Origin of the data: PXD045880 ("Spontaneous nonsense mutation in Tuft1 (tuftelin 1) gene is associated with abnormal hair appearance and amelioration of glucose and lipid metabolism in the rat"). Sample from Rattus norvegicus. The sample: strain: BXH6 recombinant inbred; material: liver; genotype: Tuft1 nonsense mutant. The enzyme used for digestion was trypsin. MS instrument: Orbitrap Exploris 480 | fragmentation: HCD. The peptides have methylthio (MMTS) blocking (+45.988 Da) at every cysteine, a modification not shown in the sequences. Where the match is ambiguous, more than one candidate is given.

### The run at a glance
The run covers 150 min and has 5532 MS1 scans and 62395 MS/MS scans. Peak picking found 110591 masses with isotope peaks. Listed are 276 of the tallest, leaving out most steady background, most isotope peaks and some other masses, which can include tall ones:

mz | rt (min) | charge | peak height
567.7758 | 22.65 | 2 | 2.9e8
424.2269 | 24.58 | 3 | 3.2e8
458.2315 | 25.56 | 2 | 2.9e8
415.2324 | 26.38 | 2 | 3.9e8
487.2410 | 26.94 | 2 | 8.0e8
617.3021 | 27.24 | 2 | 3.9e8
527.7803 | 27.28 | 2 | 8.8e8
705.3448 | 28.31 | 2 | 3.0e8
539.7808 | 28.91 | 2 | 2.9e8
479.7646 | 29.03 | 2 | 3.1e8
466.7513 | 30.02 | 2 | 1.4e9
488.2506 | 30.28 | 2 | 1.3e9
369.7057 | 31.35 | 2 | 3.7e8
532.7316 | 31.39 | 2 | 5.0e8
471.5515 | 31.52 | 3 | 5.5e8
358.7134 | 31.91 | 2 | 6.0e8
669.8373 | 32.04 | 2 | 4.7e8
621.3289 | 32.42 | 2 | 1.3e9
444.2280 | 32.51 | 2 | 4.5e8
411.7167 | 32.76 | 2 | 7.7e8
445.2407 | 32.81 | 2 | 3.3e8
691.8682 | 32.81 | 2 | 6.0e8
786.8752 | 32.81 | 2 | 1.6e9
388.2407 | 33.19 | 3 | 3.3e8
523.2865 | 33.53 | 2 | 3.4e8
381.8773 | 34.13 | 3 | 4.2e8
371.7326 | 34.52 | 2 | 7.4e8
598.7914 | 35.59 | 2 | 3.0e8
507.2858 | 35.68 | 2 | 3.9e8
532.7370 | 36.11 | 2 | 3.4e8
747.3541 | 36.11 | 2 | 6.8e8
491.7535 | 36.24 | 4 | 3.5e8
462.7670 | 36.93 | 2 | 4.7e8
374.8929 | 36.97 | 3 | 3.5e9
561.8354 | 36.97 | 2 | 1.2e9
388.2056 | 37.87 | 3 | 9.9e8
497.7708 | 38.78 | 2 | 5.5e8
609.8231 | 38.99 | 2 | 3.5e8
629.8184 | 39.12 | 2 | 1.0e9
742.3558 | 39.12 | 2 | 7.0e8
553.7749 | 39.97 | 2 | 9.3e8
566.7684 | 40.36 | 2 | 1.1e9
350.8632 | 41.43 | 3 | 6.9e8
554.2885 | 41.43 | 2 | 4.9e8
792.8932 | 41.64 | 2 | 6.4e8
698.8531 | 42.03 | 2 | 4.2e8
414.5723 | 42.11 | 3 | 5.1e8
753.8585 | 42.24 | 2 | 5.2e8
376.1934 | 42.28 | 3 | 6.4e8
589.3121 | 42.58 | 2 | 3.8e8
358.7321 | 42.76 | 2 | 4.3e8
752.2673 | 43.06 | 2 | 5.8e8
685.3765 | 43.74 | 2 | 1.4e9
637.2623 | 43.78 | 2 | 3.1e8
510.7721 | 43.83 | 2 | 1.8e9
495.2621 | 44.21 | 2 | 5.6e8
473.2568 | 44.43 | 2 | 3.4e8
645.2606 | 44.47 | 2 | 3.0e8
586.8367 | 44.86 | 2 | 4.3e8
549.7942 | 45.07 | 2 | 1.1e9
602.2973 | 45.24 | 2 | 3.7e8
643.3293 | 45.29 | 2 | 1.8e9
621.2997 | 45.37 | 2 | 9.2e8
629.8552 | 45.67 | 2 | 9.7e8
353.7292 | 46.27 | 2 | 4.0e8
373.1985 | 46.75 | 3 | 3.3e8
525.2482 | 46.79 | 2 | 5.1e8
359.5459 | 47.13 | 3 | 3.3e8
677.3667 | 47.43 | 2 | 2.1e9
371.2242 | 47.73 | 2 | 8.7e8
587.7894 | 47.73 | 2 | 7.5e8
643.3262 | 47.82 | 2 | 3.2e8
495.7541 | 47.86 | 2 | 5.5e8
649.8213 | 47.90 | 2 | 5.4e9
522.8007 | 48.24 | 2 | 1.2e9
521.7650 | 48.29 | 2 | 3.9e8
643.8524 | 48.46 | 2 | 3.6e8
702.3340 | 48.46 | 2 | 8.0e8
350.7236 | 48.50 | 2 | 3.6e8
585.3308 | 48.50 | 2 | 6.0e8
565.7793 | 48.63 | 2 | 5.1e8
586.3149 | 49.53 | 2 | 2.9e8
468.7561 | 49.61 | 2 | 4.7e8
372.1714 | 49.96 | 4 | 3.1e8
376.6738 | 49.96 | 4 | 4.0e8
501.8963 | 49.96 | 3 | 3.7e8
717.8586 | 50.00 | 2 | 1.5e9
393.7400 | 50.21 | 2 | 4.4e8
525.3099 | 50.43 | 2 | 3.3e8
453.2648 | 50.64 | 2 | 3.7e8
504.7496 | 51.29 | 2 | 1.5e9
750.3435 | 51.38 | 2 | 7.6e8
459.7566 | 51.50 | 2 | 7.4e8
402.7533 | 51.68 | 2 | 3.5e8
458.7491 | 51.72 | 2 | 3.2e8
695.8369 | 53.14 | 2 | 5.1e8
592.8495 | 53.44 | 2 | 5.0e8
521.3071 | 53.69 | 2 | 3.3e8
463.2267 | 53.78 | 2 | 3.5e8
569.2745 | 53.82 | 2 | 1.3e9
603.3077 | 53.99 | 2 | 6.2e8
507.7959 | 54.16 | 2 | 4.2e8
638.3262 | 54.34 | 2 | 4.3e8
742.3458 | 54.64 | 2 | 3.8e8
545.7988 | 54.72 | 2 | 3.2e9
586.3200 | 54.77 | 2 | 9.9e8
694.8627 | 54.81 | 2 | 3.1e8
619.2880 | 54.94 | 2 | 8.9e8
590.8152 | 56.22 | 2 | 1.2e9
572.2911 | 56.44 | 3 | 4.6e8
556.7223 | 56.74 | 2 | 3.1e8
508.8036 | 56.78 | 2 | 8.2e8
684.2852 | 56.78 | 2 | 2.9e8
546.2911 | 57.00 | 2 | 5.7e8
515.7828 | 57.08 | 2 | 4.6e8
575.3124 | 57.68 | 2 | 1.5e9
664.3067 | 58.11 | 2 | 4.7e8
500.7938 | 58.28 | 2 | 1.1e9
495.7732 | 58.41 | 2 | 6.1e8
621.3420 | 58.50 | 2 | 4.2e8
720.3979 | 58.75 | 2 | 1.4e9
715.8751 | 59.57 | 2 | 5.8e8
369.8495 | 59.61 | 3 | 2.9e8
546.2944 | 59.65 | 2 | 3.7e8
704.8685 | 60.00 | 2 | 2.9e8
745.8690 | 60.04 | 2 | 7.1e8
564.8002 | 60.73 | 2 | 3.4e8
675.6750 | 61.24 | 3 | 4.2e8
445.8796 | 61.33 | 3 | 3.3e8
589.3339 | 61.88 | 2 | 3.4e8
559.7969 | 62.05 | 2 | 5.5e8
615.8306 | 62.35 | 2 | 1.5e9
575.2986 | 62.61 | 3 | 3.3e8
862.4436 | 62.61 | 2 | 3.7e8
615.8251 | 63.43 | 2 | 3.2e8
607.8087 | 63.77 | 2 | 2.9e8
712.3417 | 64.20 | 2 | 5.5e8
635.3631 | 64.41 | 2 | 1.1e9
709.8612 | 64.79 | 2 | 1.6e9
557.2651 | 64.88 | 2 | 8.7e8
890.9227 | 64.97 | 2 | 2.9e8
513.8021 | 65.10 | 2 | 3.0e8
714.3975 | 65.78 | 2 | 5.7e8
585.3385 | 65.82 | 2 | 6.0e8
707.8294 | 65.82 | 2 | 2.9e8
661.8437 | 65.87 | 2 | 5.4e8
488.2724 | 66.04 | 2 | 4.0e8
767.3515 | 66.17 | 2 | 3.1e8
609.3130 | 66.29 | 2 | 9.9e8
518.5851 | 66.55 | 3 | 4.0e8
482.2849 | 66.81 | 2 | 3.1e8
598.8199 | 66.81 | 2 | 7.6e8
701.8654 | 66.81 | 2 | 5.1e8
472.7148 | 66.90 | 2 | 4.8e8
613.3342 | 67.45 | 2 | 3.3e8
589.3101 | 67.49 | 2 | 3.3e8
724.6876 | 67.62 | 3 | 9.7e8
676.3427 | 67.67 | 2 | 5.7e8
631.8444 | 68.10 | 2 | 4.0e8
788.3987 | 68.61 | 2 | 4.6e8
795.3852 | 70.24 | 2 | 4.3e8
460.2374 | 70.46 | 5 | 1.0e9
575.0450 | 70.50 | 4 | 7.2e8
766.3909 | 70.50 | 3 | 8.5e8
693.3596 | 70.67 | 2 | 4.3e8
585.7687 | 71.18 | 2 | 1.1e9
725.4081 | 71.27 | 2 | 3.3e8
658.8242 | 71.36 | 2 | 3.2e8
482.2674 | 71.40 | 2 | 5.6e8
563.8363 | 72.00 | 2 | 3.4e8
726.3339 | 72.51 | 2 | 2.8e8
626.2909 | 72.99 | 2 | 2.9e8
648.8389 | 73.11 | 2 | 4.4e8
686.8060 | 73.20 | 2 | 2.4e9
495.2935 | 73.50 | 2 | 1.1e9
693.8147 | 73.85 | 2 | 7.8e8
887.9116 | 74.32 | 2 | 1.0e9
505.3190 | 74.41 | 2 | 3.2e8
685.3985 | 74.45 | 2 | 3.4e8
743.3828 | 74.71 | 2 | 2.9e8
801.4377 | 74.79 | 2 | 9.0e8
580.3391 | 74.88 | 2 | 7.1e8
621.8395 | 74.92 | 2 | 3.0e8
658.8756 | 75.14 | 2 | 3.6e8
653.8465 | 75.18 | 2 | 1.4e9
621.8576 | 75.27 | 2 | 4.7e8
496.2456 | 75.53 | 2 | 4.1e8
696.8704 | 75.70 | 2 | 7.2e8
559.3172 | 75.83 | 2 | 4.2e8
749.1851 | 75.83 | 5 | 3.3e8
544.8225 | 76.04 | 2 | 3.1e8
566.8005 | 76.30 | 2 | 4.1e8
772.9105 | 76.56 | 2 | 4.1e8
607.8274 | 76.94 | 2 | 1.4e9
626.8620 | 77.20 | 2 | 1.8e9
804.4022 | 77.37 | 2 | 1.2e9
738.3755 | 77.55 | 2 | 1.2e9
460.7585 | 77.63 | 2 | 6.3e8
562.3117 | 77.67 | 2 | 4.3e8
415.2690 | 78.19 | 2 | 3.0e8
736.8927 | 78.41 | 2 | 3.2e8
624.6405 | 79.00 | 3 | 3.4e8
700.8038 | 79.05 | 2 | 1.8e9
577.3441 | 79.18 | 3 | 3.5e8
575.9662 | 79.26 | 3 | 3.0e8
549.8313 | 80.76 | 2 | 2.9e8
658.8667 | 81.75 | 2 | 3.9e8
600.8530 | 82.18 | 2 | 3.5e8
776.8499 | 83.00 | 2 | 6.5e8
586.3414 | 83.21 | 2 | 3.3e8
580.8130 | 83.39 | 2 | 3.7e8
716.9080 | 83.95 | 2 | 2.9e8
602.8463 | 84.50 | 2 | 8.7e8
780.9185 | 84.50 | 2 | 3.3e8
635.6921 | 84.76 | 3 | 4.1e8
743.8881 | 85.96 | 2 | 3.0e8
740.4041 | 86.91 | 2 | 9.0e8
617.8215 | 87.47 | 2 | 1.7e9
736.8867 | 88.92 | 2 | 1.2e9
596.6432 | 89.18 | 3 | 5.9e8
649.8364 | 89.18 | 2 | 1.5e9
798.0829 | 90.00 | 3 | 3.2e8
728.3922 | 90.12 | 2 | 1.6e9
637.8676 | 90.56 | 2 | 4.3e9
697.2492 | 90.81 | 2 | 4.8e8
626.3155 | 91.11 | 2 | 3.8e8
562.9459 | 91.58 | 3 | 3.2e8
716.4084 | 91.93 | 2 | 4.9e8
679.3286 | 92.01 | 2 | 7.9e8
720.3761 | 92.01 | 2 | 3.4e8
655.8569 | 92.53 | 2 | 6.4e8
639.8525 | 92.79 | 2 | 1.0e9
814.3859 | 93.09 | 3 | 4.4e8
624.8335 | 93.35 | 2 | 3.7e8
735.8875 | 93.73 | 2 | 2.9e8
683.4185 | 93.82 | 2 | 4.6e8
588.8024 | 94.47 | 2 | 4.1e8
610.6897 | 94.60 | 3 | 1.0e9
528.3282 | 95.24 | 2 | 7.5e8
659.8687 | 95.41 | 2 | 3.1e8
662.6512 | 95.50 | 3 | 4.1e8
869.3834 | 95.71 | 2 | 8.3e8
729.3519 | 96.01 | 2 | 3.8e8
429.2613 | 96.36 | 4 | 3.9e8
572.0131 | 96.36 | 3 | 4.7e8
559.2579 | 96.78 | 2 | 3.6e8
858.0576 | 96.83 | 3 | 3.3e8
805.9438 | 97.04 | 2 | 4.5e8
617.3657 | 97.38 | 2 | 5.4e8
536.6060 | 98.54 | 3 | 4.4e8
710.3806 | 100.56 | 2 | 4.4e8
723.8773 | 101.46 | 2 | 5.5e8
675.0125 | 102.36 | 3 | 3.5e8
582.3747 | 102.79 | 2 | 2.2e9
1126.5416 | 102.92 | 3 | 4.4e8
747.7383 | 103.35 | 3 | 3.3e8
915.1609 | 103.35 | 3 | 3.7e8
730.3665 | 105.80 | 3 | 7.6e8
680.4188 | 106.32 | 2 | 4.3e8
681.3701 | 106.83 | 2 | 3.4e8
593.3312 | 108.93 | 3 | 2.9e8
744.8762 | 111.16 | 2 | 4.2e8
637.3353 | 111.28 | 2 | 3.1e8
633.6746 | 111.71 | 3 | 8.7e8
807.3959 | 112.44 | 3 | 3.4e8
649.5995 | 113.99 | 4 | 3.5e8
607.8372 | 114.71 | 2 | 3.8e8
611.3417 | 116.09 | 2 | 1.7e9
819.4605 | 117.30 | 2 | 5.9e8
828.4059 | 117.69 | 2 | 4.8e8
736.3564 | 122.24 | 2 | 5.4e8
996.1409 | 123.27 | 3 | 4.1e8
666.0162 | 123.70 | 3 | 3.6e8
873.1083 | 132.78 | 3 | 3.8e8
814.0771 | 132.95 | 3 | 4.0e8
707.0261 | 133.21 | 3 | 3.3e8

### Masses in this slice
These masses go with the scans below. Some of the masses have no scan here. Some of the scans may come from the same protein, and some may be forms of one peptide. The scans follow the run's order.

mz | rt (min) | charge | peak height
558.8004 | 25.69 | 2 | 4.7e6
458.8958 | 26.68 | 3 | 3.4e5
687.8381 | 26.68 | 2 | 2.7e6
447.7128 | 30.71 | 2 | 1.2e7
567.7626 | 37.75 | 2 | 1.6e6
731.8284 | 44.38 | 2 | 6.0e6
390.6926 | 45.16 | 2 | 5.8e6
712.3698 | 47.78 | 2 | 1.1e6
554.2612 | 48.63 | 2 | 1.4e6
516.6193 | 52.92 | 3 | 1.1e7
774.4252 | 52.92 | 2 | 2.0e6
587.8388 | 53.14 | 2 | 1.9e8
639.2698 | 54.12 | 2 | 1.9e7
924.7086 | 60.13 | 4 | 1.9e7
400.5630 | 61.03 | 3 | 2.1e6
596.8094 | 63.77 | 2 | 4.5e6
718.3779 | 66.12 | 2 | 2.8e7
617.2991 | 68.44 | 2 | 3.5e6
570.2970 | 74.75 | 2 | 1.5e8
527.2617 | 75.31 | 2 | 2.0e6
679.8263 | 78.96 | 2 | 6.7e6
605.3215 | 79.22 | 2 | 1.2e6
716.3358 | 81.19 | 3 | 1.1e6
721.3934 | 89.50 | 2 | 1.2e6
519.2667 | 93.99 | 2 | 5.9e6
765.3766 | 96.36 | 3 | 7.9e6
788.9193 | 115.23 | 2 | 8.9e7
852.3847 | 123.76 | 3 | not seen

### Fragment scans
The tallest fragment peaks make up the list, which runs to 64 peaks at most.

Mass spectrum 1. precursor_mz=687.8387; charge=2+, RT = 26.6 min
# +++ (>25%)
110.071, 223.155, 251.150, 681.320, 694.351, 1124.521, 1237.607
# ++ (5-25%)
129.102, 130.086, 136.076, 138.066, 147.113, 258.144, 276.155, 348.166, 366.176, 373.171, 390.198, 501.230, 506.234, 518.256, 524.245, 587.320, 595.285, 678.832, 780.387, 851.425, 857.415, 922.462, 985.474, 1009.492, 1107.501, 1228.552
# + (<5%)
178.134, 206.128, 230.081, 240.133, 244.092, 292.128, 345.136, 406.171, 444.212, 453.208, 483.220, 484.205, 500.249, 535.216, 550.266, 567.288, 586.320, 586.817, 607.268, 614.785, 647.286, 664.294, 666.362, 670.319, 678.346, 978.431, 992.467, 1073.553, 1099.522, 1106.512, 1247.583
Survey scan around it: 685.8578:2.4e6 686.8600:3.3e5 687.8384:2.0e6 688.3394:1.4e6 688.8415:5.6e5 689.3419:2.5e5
Fragment annotation:
ion	m/z
Imm-H	110.07
y1-H2O	129.10
y1-NH3	130.09
Imm-Y	136.08
y1	147.11
a2	223.16
int. NE	244.09
b2	251.15
y2-H2O	258.14
y2	276.16
int. YQ	292.13
b3-H2O	348.17
b3	366.18
y3-NH3	373.17
y3	390.20
int. YQN	406.17
b4	453.21
y4-H2O	500.25
y4-NH3	501.23
b5-H2O	506.23
y4	518.26
b5	524.25
int. YQNE	535.22
b10²⁺	550.27
a6	567.29
b6	595.29
b11²⁺	614.79
y5-NH3	664.29
precursor-H2O²⁺	678.83
y5	681.32
b7	694.35
y6	780.39
y7	851.43
b8	857.42
y8	922.46
b9	985.47
y9-NH3	992.47
y9	1009.49
b10	1099.52
y10-H2O	1106.51
y10-NH3	1107.50
y10	1124.52
b11	1228.55
y11	1237.61
Peptide: HIDSAAVYQNEK (prob. 0.99)
From: Aldo-keto reductase family 1, member C1 (Akr1c1, Q3MHS3)

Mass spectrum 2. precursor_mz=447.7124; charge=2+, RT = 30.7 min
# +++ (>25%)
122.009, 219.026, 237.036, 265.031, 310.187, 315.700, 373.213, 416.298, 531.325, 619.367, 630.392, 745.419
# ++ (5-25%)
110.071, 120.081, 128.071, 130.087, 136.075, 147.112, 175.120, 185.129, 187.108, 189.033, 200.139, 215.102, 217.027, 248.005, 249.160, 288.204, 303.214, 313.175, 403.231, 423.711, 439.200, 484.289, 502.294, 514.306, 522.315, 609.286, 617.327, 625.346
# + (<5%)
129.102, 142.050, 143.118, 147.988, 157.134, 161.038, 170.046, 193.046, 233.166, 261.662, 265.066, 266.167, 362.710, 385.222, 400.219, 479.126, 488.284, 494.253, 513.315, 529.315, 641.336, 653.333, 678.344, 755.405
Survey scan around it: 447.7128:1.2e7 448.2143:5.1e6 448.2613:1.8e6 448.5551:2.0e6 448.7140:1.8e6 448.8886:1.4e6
Fragment annotation:
ion	m/z
a1	122.01
y1-H2O	129.10
y1-NH3	130.09
y1	147.11
int. DV-CO	187.11
int. DV	215.10
a2	237.04
b2	265.03
y4²⁺	266.17
y2	303.21
y5²⁺	315.70
y6²⁺	373.21
int. DIR	385.22
y3	416.30
precursor-NH3²⁺	439.20
b4	479.13
int. VDIR	484.29
y4-H2O	513.32
y4	531.33
y5	630.39
y6	745.42
Peptide: CDVDIRK (prob. 0.99)
From: Actin, cytoplasmic 2 (Actg1, P63259) (or a close relative)

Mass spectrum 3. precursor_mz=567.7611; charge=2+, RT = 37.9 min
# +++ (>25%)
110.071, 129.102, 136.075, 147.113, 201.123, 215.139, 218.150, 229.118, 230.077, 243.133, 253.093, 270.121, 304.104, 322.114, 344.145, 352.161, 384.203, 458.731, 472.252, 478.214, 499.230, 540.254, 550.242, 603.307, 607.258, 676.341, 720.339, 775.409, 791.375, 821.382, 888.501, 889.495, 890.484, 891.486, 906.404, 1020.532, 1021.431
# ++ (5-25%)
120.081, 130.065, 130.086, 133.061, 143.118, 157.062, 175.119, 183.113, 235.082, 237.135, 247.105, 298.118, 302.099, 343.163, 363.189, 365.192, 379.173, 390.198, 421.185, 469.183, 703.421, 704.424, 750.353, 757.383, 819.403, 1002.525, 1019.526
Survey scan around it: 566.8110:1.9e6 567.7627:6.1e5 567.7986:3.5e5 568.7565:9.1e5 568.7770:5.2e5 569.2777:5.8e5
Fragment annotation:
ion	m/z
y1-H2O	129.10
y1-NH3	130.09
y1	147.11
a2	201.12
b2	229.12
int. DDA	302.10
b3	344.15
y6-NH3²⁺	352.16
y3	363.19
y4	478.21
y5	607.26
y6	720.34
y7	791.38
y8	906.40
y9	1021.43
Peptide: LDDALEDTDK (prob. 0.99)
From: Cd99 protein (Cd99, B4F7A5)

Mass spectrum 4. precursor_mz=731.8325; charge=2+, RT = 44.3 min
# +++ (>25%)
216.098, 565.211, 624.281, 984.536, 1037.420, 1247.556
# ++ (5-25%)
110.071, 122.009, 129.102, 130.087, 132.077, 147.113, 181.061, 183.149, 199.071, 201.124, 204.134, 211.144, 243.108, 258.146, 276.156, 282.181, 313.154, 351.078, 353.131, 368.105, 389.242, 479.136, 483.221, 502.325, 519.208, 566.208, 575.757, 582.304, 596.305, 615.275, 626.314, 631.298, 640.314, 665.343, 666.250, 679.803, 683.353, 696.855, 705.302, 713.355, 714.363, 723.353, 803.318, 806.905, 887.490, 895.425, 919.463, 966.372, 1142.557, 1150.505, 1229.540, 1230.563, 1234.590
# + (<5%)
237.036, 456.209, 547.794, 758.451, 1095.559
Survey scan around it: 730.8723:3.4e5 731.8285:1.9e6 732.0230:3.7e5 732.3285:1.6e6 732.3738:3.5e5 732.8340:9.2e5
Fragment annotation:
ion	m/z
Imm-H	110.07
y1-H2O	129.10
y1-NH3	130.09
y1	147.11
int. PL-CO	183.15
b2-NH3	199.07
y2	204.13
int. PL	211.14
b2	216.10
int. PLA	282.18
b3	313.15
y3	353.13
y9²⁺	519.21
y5	565.21
y10²⁺	575.76
int. PLAYH	582.30
y11-H2O²⁺	615.28
y11²⁺	624.28
y12-NH3²⁺	679.80
int. PLAYHT	683.35
y7	803.32
y8	966.37
y9	1037.42
y10	1150.51
y11-H2O	1229.54
y11	1247.56
Peptide: SQPLAYHTPDCGK (prob. 0.99)
From: a variant or close relative of Betaine--homocysteine S-methyltransferase 1 (Bhmt, O09171)

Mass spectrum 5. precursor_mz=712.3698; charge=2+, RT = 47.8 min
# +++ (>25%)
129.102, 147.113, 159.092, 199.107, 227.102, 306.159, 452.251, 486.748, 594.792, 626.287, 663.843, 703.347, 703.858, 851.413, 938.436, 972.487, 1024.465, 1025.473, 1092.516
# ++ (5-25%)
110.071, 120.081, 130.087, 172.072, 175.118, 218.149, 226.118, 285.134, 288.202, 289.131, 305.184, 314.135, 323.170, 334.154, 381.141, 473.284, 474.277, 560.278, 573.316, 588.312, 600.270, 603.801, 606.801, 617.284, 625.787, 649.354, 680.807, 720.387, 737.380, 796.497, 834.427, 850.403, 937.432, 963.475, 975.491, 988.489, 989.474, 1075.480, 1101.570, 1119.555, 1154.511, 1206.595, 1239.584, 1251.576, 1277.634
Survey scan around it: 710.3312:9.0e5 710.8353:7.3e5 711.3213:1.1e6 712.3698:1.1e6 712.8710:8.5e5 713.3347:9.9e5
Fragment annotation:
ion	m/z
Imm-H	110.07
Imm-F	120.08
y1-H2O	129.10
y1-NH3	130.09
y1	147.11
y2	218.15
y3	305.18
b3	323.17
y4	452.25
b9²⁺	486.75
b10²⁺	560.28
b5	573.32
b11-H2O²⁺	594.79
b11²⁺	603.80
y11-NH3²⁺	606.80
y12²⁺	663.84
precursor-NH3²⁺	703.86
y7	737.38
y8	851.41
b9	972.49
y9	988.49
y10	1101.57
b10	1119.56
b11	1206.60
b12	1277.63
Peptide: PPQLHNGLDFSAK (prob. 0.99)
From: Phosphoenolpyruvate carboxykinase, cytosolic [GTP] (Pck1, P07379)

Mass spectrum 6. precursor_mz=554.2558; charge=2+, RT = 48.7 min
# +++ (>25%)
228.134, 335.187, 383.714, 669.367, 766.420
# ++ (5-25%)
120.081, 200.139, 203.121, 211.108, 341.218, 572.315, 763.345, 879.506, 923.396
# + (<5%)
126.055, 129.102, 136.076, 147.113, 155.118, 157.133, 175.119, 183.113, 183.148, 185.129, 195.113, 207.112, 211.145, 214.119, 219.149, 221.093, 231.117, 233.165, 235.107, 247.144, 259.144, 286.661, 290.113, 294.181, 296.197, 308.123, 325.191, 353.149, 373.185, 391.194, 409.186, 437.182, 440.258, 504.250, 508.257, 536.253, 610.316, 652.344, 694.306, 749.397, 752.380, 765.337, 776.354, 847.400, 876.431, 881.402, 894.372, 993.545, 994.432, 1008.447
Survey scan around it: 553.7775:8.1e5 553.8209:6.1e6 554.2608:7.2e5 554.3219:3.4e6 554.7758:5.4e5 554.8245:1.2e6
Fragment annotation:
ion	m/z
y1	175.12
b2	214.12
y6	694.31
y7	765.34
y8	894.37
Peptide: VNEAACDIAR (prob. 0.90)
From: Betaine--homocysteine S-methyltransferase 1 (Bhmt, O09171)
Looks chimeric with: INIPPPSVNR/2 at m/z 553.82, with b2 228.13, b3 341.22, y5 572.32, y6 669.37, y7 766.42, y8 879.51, y9 993.55

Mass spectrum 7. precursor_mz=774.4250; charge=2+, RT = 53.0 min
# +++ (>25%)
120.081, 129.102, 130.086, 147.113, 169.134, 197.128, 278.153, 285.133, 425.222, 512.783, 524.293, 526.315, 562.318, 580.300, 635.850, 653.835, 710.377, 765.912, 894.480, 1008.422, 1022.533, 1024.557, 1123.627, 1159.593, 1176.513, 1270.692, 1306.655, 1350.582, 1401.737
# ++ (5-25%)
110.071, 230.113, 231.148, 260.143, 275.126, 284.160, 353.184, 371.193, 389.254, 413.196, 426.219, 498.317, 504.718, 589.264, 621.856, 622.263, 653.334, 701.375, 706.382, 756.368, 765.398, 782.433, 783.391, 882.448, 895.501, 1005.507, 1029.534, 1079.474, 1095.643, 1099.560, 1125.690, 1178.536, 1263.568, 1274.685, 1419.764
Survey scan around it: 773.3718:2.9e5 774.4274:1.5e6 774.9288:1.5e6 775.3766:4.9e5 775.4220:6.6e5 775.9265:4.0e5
Fragment annotation:
ion	m/z
Imm-H	110.07
Imm-F	120.08
y1-H2O	129.10
y1-NH3	130.09
y1	147.11
y2-H2O	260.14
y2	278.15
int. FH	285.13
int. QLE-H2O	353.18
int. QLE	371.19
b3	389.25
int. FHQ	413.20
y3	425.22
a4	498.32
b8²⁺	512.78
y4	524.29
b4	526.32
b9²⁺	562.32
y9²⁺	580.30
b10²⁺	635.85
y5	653.33
y10²⁺	653.84
b11²⁺	701.38
y11²⁺	710.38
b6-NH3	765.40
precursor-NH3²⁺	765.91
b6	782.43
y7	894.48
y8-NH3	1005.51
y8	1022.53
b8	1024.56
b9	1123.63
y9	1159.59
b10	1270.69
y10	1306.66
b11	1401.74
Peptide: KIFHQQLEVFMK (prob. 0.99)
From: Betaine--homocysteine S-methyltransferase 1 (Bhmt, O09171)

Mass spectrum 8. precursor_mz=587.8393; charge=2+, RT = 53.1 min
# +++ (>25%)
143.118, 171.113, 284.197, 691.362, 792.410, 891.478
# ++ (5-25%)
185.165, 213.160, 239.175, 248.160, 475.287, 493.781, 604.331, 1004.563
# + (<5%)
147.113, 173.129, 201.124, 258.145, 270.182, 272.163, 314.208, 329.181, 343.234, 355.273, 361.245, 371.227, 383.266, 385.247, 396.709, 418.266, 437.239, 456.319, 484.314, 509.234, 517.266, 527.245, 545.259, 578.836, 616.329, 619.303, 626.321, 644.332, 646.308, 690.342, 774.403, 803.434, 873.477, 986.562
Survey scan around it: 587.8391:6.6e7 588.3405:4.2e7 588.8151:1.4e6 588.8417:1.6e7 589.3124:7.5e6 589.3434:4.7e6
Fragment annotation:
ion	m/z
a2	143.12
y1	147.11
b2	171.11
int. VT-CO	173.13
int. LV-CO	185.17
int. VT	201.12
int. LV	213.16
y2	248.16
int. GIT	272.16
b3	284.20
int. LVT	314.21
int. GGIT	329.18
y3-H2O	343.23
a4	355.27
y3	361.25
b4	383.27
y8²⁺	396.71
y4	418.27
y9-H2O²⁺	437.24
a5	456.32
y5	475.29
b5	484.31
y10-H2O²⁺	493.78
precursor-H2O²⁺	578.84
y6	604.33
y7	691.36
y8-H2O	774.40
y8	792.41
y9	891.48
y10	1004.56
Peptide: GILVTSEGGITK (prob. 0.99)
From: Enoyl-CoA delta isomerase 2 (Eci2, Q5XIC0)

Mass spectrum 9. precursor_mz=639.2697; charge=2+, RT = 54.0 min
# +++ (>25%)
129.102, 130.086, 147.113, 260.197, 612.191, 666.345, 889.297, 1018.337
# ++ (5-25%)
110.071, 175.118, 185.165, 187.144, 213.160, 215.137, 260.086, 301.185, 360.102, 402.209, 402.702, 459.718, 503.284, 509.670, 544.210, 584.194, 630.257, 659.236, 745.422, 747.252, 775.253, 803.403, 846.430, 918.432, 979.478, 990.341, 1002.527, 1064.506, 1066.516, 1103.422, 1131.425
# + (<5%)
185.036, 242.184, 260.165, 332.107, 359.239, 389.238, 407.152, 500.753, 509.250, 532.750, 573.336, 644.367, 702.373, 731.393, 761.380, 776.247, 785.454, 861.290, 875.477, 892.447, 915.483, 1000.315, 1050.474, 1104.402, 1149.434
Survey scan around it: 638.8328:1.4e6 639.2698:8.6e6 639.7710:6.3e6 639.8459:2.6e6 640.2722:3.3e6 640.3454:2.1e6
Fragment annotation:
ion	m/z
Imm-H	110.07
y1-H2O	129.10
y1-NH3	130.09
y1	147.11
y2-H2O	242.18
y2	260.20
a3	332.11
b3	360.10
y3	389.24
y6²⁺	402.21
y7²⁺	459.72
y4	503.28
y8²⁺	509.25
b8²⁺	509.67
a5	584.19
b5	612.19
precursor-H2O²⁺	630.26
y5	666.35
b6	775.25
y6	803.40
b7	889.30
y7	918.43
a8	990.34
b8-H2O	1000.32
b8	1018.34
a9	1103.42
b9	1131.43
Peptide: [Gln->pyro-Glu]-QCVDHYNEIK (prob. 0.99)
From: NADH dehydrogenase [ubiquinone] 1 alpha subcomplex subunit 10, mitochondrial (Ndufa10, Q561S0)

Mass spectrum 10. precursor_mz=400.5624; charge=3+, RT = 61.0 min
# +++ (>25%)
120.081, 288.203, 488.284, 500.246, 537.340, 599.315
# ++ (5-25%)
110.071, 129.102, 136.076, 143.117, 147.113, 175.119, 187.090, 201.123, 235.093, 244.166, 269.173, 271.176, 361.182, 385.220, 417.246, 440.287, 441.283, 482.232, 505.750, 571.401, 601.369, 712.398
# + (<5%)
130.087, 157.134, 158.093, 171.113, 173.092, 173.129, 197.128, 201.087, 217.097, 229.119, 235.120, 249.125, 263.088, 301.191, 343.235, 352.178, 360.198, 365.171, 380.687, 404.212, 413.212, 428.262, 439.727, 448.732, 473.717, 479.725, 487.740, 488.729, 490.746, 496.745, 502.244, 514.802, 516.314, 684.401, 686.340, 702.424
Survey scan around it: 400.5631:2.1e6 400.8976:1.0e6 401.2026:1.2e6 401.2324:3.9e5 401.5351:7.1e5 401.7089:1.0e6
Fragment annotation:
ion	m/z
b2-NH3²⁺	120.08
y1-NH3	158.09
int. AE-CO	173.09
y1	175.12
int. AE	201.09
int. VE-CO	201.12
int. VE	229.12
y2-NH3	271.18
y2	288.20
b3	385.22
y3	417.25
b4-H2O	482.23
y4	488.28
b4	500.25
b5	599.32
y5	601.37
a6	684.40
b6	712.40
Peptide: RVEDVIAELR (prob. 0.99)
From: ATP-binding cassette sub-family G member 8 (Abcg8, P58428)

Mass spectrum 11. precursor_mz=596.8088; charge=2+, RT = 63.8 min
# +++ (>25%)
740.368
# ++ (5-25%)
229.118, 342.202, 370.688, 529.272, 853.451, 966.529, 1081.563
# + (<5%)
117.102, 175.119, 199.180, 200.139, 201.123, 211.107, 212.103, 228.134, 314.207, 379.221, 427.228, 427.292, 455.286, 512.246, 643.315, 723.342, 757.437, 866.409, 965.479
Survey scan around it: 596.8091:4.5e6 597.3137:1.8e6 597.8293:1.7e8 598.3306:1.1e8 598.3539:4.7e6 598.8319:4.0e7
Fragment annotation:
ion	m/z
a2	200.14
b2-NH3	211.11
b2	228.13
y7	866.41
y8	965.48
Peptide: VQVCLEQSLK (prob. 0.60)
From: Aldo-keto reductase family 1, member C1 (Akr1c1, Q3MHS3), if the peptide is right

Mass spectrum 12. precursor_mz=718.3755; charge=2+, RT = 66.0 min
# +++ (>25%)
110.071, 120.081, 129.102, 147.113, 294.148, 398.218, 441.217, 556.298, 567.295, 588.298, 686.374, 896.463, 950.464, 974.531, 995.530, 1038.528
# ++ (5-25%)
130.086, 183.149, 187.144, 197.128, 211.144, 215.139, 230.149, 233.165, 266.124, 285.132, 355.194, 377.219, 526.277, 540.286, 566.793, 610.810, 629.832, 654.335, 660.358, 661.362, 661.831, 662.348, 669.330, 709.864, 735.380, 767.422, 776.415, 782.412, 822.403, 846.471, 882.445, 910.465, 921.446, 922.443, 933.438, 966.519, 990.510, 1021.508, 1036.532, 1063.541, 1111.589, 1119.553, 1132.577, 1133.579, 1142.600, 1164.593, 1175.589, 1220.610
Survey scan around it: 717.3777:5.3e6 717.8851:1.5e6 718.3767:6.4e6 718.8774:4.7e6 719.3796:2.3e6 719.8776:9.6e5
Fragment annotation:
ion	m/z
Imm-H	110.07
Imm-F	120.08
y1-H2O	129.10
y1-NH3	130.09
y1	147.11
y2-CH4SO	230.15
a2	233.17
int. HQ	266.12
y2	294.15
y3-CH4SO	377.22
b3	398.22
y3	441.22
b4	526.28
y4	540.29
y9-CH4SO²⁺	556.30
y9²⁺	588.30
y10-CH4SO²⁺	629.83
b5	654.34
y10²⁺	661.83
y5	669.33
precursor-CH4SO²⁺	686.37
precursor-NH3²⁺	709.86
b6	767.42
y6	782.41
y7-CH4SO	846.47
b7	896.46
y7	910.47
y8-CH4SO	974.53
b8	995.53
y8-NH3	1021.51
y8	1038.53
y9-CH4SO	1111.59
b9	1142.60
y9	1175.59
Peptide: IFHQQLEVFM[Oxidation]K (prob. 0.99)
From: Betaine--homocysteine S-methyltransferase 1 (Bhmt, O09171)

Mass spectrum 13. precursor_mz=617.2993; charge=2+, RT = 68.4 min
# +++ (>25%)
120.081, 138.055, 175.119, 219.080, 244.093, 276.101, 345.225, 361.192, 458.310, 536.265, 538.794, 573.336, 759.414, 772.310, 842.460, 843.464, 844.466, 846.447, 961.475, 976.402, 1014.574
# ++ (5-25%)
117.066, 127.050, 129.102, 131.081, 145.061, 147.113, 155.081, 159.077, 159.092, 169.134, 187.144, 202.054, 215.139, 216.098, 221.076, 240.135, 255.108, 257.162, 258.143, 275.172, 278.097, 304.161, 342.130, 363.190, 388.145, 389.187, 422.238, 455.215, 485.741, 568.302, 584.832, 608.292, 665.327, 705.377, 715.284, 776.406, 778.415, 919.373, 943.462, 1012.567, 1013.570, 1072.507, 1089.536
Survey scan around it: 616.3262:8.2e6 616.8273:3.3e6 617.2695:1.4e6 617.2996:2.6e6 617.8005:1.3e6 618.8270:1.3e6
Fragment annotation:
ion	m/z
a2	117.07
b2-H2O	127.05
b2	145.06
Imm-W	159.09
y1	175.12
b3-H2O	255.11
y3	345.23
b4	388.15
y4	458.31
y9-H2O²⁺	536.27
y5	573.34
precursor-H2O²⁺	608.29
y6	759.41
y7	846.45
y8-H2O	943.46
y8	961.48
y9-NH3	1072.51
y9	1089.54
Peptide: GSQDSWDLGIR (prob. 0.99)
From: ATP-binding cassette sub-family G member 8 (Abcg8, P58428)
Looks chimeric with: AM[Oxidation]GLPEDLIQK/2 at m/z 615.83, with y1 147.11, b2 219.08, y2 275.17, b3 276.10, b4 389.19, y7 842.46, y9 1012.57

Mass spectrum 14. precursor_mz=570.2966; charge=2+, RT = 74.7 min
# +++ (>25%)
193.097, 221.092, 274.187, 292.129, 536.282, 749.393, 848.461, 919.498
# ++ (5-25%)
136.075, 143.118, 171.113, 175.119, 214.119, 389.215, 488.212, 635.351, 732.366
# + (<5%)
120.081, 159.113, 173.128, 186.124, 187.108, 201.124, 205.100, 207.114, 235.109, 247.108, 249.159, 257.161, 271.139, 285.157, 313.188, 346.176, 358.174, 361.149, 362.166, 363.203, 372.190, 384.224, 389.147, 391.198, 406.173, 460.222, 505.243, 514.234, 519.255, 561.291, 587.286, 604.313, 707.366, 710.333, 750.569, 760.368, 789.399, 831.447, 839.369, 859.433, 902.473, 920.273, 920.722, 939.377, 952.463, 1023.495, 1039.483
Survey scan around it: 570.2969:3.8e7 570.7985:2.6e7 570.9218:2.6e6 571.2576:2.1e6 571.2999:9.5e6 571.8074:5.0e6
Fragment annotation:
ion	m/z
Imm-F	120.08
Imm-Y	136.08
int. AV-CO	143.12
int. AV	171.11
y1	175.12
int. VN-CO	186.12
a2	193.10
int. YA-CO	207.11
int. VN	214.12
b2	221.09
int. YA	235.11
y2-NH3	257.16
y2	274.19
int. AVN	285.16
b3	292.13
int. VNV	313.19
a4	363.20
y3-NH3	372.19
int. AVNV	384.22
y3	389.22
b4	391.20
b5-NH3	488.21
b5	505.24
y4-NH3	519.26
y4	536.28
precursor-H2O²⁺	561.29
b6-NH3	587.29
b6	604.31
y5	635.35
y6-NH3	732.37
y6	749.39
y7	848.46
y8-NH3	902.47
y8	919.50
Peptide: GYAVNVFDVR (prob. 0.99)
From: Sterol-4-alpha-carboxylate 3-dehydrogenase, decarboxylating (Nsdhl, Q5PPL3)

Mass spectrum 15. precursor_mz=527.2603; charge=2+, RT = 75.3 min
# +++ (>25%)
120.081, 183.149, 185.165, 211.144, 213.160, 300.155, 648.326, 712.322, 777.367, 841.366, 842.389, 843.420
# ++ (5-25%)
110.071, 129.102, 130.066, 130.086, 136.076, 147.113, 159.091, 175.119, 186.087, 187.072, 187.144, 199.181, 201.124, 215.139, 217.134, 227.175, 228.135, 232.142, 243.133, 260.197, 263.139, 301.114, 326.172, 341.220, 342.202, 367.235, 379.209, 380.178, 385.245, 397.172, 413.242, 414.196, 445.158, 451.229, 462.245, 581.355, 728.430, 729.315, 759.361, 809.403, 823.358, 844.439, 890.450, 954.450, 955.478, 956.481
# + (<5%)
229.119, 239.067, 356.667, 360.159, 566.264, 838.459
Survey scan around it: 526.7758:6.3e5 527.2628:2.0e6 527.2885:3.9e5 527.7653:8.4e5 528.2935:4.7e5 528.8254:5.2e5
Fragment annotation:
ion	m/z
Imm-F	120.08
Imm-W	159.09
y1	175.12
a2	185.17
b2	213.16
y2	232.14
b3	342.20
y5²⁺	356.67
y3	379.21
y4-CH4SO	462.25
y5-CH4SO	648.33
y5	712.32
y6-CH4SO	777.37
y6-H2O	823.36
y6	841.37
y7-CH4SO	890.45
y7	954.45
Peptide: VLEWM[Oxidation]FGR (prob. 0.90)
From: Phosphoenolpyruvate carboxykinase, cytosolic [GTP] (Pck1, P07379)

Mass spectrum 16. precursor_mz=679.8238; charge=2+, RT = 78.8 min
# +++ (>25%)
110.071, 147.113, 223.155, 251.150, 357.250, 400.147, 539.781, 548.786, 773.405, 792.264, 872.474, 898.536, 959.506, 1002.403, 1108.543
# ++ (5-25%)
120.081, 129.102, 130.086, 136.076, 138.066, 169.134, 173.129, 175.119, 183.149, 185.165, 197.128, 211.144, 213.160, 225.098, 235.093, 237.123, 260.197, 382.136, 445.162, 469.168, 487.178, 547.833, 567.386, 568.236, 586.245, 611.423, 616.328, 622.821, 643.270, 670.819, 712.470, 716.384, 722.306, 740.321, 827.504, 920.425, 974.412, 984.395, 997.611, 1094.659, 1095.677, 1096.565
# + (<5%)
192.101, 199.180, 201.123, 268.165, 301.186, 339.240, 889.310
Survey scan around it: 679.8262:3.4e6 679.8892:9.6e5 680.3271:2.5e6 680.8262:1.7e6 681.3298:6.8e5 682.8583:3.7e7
Fragment annotation:
ion	m/z
Imm-H	110.07
y1-H2O	129.10
y1-NH3	130.09
y1	147.11
int. PL-CO	183.15
int. PL	211.14
int. LH-CO	223.16
int. HS	225.10
a2	235.09
int. LH	251.15
y2	260.20
y3-H2O	339.24
y3	357.25
b3-H2O	382.14
b3	400.15
b8²⁺	445.16
b4-H2O	469.17
b4	487.18
y10-H2O²⁺	539.78
y10²⁺	548.79
y5	567.39
b5-H2O	568.24
b5	586.25
b6	643.27
precursor-H2O²⁺	670.82
y6	716.38
y7	773.41
b7	792.26
y8	872.47
y9	959.51
a9	974.41
b9-H2O	984.40
b9	1002.40
y10	1096.57
Peptide: CLHSVGCPLPLK (prob. 0.99)
From: Phosphoenolpyruvate carboxykinase, cytosolic [GTP] (Pck1, P07379)
Looks chimeric with: YTPVADTPILIR/2 at m/z 679.89, with y1 175.12, y5 611.42, y6 712.47, y7 827.50, y8 898.54, y9 997.61, y10 1094.66

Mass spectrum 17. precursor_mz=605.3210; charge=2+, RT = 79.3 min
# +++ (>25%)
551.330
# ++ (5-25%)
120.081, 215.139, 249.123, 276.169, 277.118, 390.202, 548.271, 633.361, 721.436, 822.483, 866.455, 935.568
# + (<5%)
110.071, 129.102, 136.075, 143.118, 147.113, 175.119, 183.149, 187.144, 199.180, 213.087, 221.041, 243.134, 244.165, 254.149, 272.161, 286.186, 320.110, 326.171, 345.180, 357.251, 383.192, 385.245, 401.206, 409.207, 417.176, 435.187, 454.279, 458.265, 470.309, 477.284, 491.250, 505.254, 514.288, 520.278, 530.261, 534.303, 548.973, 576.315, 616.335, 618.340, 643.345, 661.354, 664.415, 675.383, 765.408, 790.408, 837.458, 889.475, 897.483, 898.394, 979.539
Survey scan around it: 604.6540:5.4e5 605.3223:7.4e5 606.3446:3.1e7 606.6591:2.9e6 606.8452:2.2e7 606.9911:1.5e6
Fragment annotation:
ion	m/z
Imm-F	120.08
y1	175.12
b2-H2O	213.09
b3-H2O	326.17
y4	505.25
y5	618.34
y6	765.41
y7	866.46
y8	979.54
Peptide: ETLTFIAQMR (prob. 0.90)
From: ATP-binding cassette sub-family G member 8 (Abcg8, P58428)
Looks chimeric with: CAVVDVPFGGAK/2 at m/z 604.80, with y1 147.11, b2 221.04, b3 320.11, y6 576.32, y7 675.38, y8 790.41, y9 889.48

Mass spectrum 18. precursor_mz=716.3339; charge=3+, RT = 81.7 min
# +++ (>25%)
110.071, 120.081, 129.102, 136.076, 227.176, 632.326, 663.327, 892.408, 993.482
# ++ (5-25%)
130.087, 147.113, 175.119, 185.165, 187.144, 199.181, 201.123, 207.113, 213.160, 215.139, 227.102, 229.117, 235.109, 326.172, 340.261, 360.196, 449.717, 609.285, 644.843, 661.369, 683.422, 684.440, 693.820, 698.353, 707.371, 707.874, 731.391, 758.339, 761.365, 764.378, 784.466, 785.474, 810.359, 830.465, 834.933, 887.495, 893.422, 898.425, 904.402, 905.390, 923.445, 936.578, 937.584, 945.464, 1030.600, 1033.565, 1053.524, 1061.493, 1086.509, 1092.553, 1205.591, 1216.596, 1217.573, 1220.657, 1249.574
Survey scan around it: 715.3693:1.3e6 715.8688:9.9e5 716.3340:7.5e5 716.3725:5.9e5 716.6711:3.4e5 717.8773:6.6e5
Fragment annotation:
ion	m/z
Imm-H	110.07
y1-H2O	129.10
y1-NH3	130.09
Imm-Y	136.08
y1	147.11
int. EPV	326.17
y8²⁺	449.72
y6	632.33
b5	661.37
b10²⁺	693.82
b11²⁺	758.34
y7	761.37
b6	810.36
y8	898.43
b7	923.45
y9	1061.49
b8	1086.51
b9	1249.57
Peptide: RYDLLCLYYHEPVSSDK (prob. 0.99)
From: Calsequestrin-2 (Casq2, P51868)

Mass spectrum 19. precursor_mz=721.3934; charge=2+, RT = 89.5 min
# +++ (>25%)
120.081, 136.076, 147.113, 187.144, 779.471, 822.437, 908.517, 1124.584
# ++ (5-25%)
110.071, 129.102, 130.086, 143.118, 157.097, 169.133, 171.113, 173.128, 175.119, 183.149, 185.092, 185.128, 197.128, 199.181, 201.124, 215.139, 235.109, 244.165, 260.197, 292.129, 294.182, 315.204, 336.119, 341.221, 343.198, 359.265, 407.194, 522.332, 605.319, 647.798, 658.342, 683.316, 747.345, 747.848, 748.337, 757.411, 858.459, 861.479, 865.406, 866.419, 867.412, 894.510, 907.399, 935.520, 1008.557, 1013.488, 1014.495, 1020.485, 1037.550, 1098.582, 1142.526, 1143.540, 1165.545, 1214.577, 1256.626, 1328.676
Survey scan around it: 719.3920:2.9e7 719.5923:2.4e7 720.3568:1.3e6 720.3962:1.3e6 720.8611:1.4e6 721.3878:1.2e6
Fragment annotation:
ion	m/z
Imm-F	120.08
y1-H2O	129.10
y1-NH3	130.09
Imm-Y	136.08
a2	143.12
y1	147.11
b2	171.11
y2	260.20
int. GFS	292.13
y3	359.27
y4	522.33
y7	779.47
y8	908.52
y9	1037.55
y10	1124.58
y12	1328.68
Peptide: LGFSEEGSLYVLK (prob. 0.90)
From: Calsequestrin-2 (Casq2, P51868)

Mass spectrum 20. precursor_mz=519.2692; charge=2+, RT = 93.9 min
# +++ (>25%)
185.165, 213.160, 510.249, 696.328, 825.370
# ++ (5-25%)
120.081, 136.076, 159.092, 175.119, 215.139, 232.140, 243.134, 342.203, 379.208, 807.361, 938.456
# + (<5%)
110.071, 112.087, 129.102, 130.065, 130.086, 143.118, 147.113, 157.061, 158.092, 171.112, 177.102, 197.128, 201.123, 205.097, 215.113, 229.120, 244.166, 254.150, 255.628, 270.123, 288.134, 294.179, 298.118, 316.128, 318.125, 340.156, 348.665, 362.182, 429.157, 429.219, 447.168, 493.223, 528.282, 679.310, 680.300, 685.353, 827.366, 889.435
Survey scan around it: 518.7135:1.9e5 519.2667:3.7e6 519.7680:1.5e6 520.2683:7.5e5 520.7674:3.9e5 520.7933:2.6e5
Compared with scan 15, the neutral mass is about 15.98 Da lighter. Recurring here: scan 15's b2, b3, y1, y2 and y3. Shifted by that mass: scan 15's y5 to 696.33, y6 to 825.37, y7 to 938.46.
Fragment annotation:
ion	m/z
Imm-R-NH3	112.09
Imm-F	120.08
y1-NH3	158.09
Imm-W	159.09
y1	175.12
int. FG-CO	177.10
a2	185.17
int. FG	205.10
b2	213.16
y2-NH3	215.11
int. LE-CO	215.14
y2	232.14
int. LE	243.13
y4²⁺	255.63
int. EW-CO	288.13
int. EW-H2O	298.12
int. EW	316.13
int. WM	318.13
y5-NH3²⁺	340.16
b3	342.20
y5²⁺	348.67
y3-NH3	362.18
y3	379.21
int. EWM-H2O	429.16
int. EWM	447.17
y4-NH3	493.22
y4	510.25
b4	528.28
y5	696.33
y6-H2O	807.36
y6	825.37
y7	938.46
Peptide: VLEWMFGR (prob. 0.99)
From: Phosphoenolpyruvate carboxykinase, cytosolic [GTP] (Pck1, P07379)

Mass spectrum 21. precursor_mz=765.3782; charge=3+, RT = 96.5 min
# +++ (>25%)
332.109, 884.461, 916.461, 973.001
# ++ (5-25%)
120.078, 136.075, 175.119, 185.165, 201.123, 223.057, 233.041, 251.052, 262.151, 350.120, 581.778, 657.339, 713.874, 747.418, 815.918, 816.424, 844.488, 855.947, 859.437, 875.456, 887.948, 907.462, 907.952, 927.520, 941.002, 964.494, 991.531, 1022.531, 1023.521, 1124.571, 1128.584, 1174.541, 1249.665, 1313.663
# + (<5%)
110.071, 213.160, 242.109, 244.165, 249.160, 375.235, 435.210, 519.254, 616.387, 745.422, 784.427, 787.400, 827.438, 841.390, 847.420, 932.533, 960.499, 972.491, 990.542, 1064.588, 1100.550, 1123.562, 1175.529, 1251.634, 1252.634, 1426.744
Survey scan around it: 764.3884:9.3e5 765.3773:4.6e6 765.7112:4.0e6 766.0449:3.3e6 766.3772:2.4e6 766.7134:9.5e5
Fragment annotation:
ion	m/z
Imm-H	110.07
Imm-F	120.08
y1	175.12
int. VI-CO	185.17
int. TV	201.12
int. VI	213.16
a2	223.06
b2-H2O	233.04
b2	251.05
y2	262.15
b3-H2O	332.11
b3	350.12
y3	375.24
y11²⁺	657.34
y12²⁺	713.87
y6	745.42
y14²⁺	815.92
y14²⁺ 13C	816.42
y15-CH4SO²⁺	827.44
y7	844.49
y16-CH4SO²⁺	855.95
y15²⁺	859.44
y17-CH4SO²⁺	884.46
y16²⁺	887.95
y17-H2O²⁺	907.46
y17-NH3²⁺	907.95
y17²⁺	916.46
y8-CH4SO	927.52
y18-CH4SO²⁺	941.00
y18-NH3²⁺	964.49
y18²⁺	973.00
y19-CH4SO²⁺	990.54
y8	991.53
y19²⁺	1022.53
y9-CH4SO	1064.59
y9	1128.58
y11-CH4SO	1249.67
y11	1313.66
y12	1426.74
Peptide: CTVIGGSGFLGQHM[Oxidation]VEQLLSR (prob. 0.99)
From: Sterol-4-alpha-carboxylate 3-dehydrogenase, decarboxylating (Nsdhl, Q5PPL3)

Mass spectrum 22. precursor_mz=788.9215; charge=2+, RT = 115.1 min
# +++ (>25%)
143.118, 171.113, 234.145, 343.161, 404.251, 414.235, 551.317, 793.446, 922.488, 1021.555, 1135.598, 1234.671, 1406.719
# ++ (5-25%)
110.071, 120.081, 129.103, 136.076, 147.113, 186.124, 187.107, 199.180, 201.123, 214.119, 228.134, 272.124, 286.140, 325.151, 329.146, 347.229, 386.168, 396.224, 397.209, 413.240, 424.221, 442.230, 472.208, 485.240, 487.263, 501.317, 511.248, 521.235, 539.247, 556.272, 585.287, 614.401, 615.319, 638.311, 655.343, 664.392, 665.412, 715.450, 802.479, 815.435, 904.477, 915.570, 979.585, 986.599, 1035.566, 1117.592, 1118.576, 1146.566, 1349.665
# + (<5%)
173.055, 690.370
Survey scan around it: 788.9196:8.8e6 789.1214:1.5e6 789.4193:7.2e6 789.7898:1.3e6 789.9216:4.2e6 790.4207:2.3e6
Fragment annotation:
ion	m/z
Imm-F	120.08
y1-H2O	129.10
a2	143.12
y1	147.11
b2	171.11
int. GD	173.06
int. VN-CO	186.12
int. IS	201.12
int. VN	214.12
b3	228.13
y2	234.15
int. GDV	272.12
int. LGD	286.14
b4-H2O	325.15
int. DVN	329.15
b4	343.16
y3	347.23
int. GDVN	386.17
y4	404.25
a5	414.24
b5-H2O	424.22
b5	442.23
b6-NH3	539.25
y5	551.32
b6	556.27
b7-NH3	638.31
b7	655.34
y7	793.45
y8-H2O	904.48
y8	922.49
y9	1021.56
y10-H2O	1117.59
y10-NH3	1118.58
y10	1135.60
y11	1234.67
y13	1406.72
Peptide: GLGDVNVEELFGISK (prob. 0.99)
From: Phosphoenolpyruvate carboxykinase, cytosolic [GTP] (Pck1, P07379)

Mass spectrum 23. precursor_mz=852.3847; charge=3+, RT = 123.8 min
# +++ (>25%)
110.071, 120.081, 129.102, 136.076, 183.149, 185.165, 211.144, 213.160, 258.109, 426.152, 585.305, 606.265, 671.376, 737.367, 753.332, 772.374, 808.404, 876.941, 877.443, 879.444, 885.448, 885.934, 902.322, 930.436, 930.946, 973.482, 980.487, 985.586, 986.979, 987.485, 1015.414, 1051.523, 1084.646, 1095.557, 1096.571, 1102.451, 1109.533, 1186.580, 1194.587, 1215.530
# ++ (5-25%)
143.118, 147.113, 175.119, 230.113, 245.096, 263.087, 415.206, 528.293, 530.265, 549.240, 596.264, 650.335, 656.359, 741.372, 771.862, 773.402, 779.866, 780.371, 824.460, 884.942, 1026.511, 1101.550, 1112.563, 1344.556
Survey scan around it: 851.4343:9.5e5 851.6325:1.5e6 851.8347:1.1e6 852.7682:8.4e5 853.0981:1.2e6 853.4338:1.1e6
Fragment annotation:
ion	m/z
Imm-F	120.08
y1-H2O	129.10
Imm-Y	136.08
y1	147.11
int. AAS	230.11
b2	263.09
b3	426.15
b5	596.26
y6	650.34
y7	737.37
y8	808.40
y9	879.44
y10	980.49
y11	1051.52
Peptide: LCYVALDFEQEM[Oxidation]ATAASSSSLEK (prob. 0.90)
From: Actin, cytoplasmic 2 (Actg1, P63259) (or a close relative)

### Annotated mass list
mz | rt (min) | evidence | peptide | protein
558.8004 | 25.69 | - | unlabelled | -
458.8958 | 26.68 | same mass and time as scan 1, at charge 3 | HIDSAAVYQNEK | Akr1c1
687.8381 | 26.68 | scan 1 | HIDSAAVYQNEK | Akr1c1
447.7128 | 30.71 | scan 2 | CDVDIRK | Actg1 (or a close relative)
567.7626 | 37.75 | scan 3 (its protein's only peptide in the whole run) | LDDALEDTDK | Cd99 (rests on one peptide)
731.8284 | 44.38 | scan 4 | SQPLAYHTPDCGK | a variant or close relative of Bhmt
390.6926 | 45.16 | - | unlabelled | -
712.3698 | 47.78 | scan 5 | PPQLHNGLDFSAK | Pck1
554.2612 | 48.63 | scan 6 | VNEAACDIAR | Bhmt
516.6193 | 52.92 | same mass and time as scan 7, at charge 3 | KIFHQQLEVFMK | Bhmt
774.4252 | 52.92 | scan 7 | KIFHQQLEVFMK | Bhmt
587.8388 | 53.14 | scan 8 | GILVTSEGGITK | Eci2
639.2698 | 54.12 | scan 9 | [Gln->pyro-Glu]-QCVDHYNEIK | Ndufa10
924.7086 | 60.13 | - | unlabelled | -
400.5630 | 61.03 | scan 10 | RVEDVIAELR | Abcg8
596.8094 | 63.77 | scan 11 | VQVCLEQSLK (uncertain) | Akr1c1, if the peptide is right
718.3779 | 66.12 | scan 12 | IFHQQLEVFM[Oxidation]K | Bhmt
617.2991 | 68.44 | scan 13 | GSQDSWDLGIR | Abcg8
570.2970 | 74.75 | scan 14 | GYAVNVFDVR | Nsdhl
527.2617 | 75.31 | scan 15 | VLEWM[Oxidation]FGR | Pck1
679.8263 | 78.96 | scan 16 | CLHSVGCPLPLK | Pck1
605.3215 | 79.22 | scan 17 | ETLTFIAQMR | Abcg8
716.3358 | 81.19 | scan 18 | RYDLLCLYYHEPVSSDK | Casq2
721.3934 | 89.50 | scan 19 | LGFSEEGSLYVLK | Casq2
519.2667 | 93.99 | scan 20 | VLEWMFGR | Pck1
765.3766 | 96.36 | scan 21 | CTVIGGSGFLGQHM[Oxidation]VEQLLSR | Nsdhl
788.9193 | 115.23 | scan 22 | GLGDVNVEELFGISK | Pck1
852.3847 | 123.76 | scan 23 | LCYVALDFEQEM[Oxidation]ATAASSSSLEK | Actg1 (or a close relative)

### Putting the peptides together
- Scans 2 and 23: 2 peptides of Actin, cytoplasmic 2 (Actg1, P63259). These scans cover residues 216-238 and 285-291 of its 375 residues. Each could also come from a close relative.
- Scans 4, 6, 7 and 12: 4 peptides of Betaine--homocysteine S-methyltransferase 1 (Bhmt, O09171) or of its close relatives.
- Scans 5, 15, 16, 20 and 22: 4 peptides of Phosphoenolpyruvate carboxykinase, cytosolic [GTP] (Pck1, P07379). These scans cover residues 2-14, 192-203, 536-543 and 568-582 of its 622 residues.
- Scans 10, 13 and 17: 3 peptides of ATP-binding cassette sub-family G member 8 (Abcg8, P58428). These scans cover residues 101-111, 187-196 and 209-218 of its 694 residues.
- Scans 14 and 21: 2 peptides of Sterol-4-alpha-carboxylate 3-dehydrogenase, decarboxylating (Nsdhl, Q5PPL3). These scans cover residues 29-59 of its 362 residues.
- Scans 18 and 19: 2 peptides of Calsequestrin-2 (Casq2, P51868). These scans cover residues 48-64 and 106-118 of its 413 residues.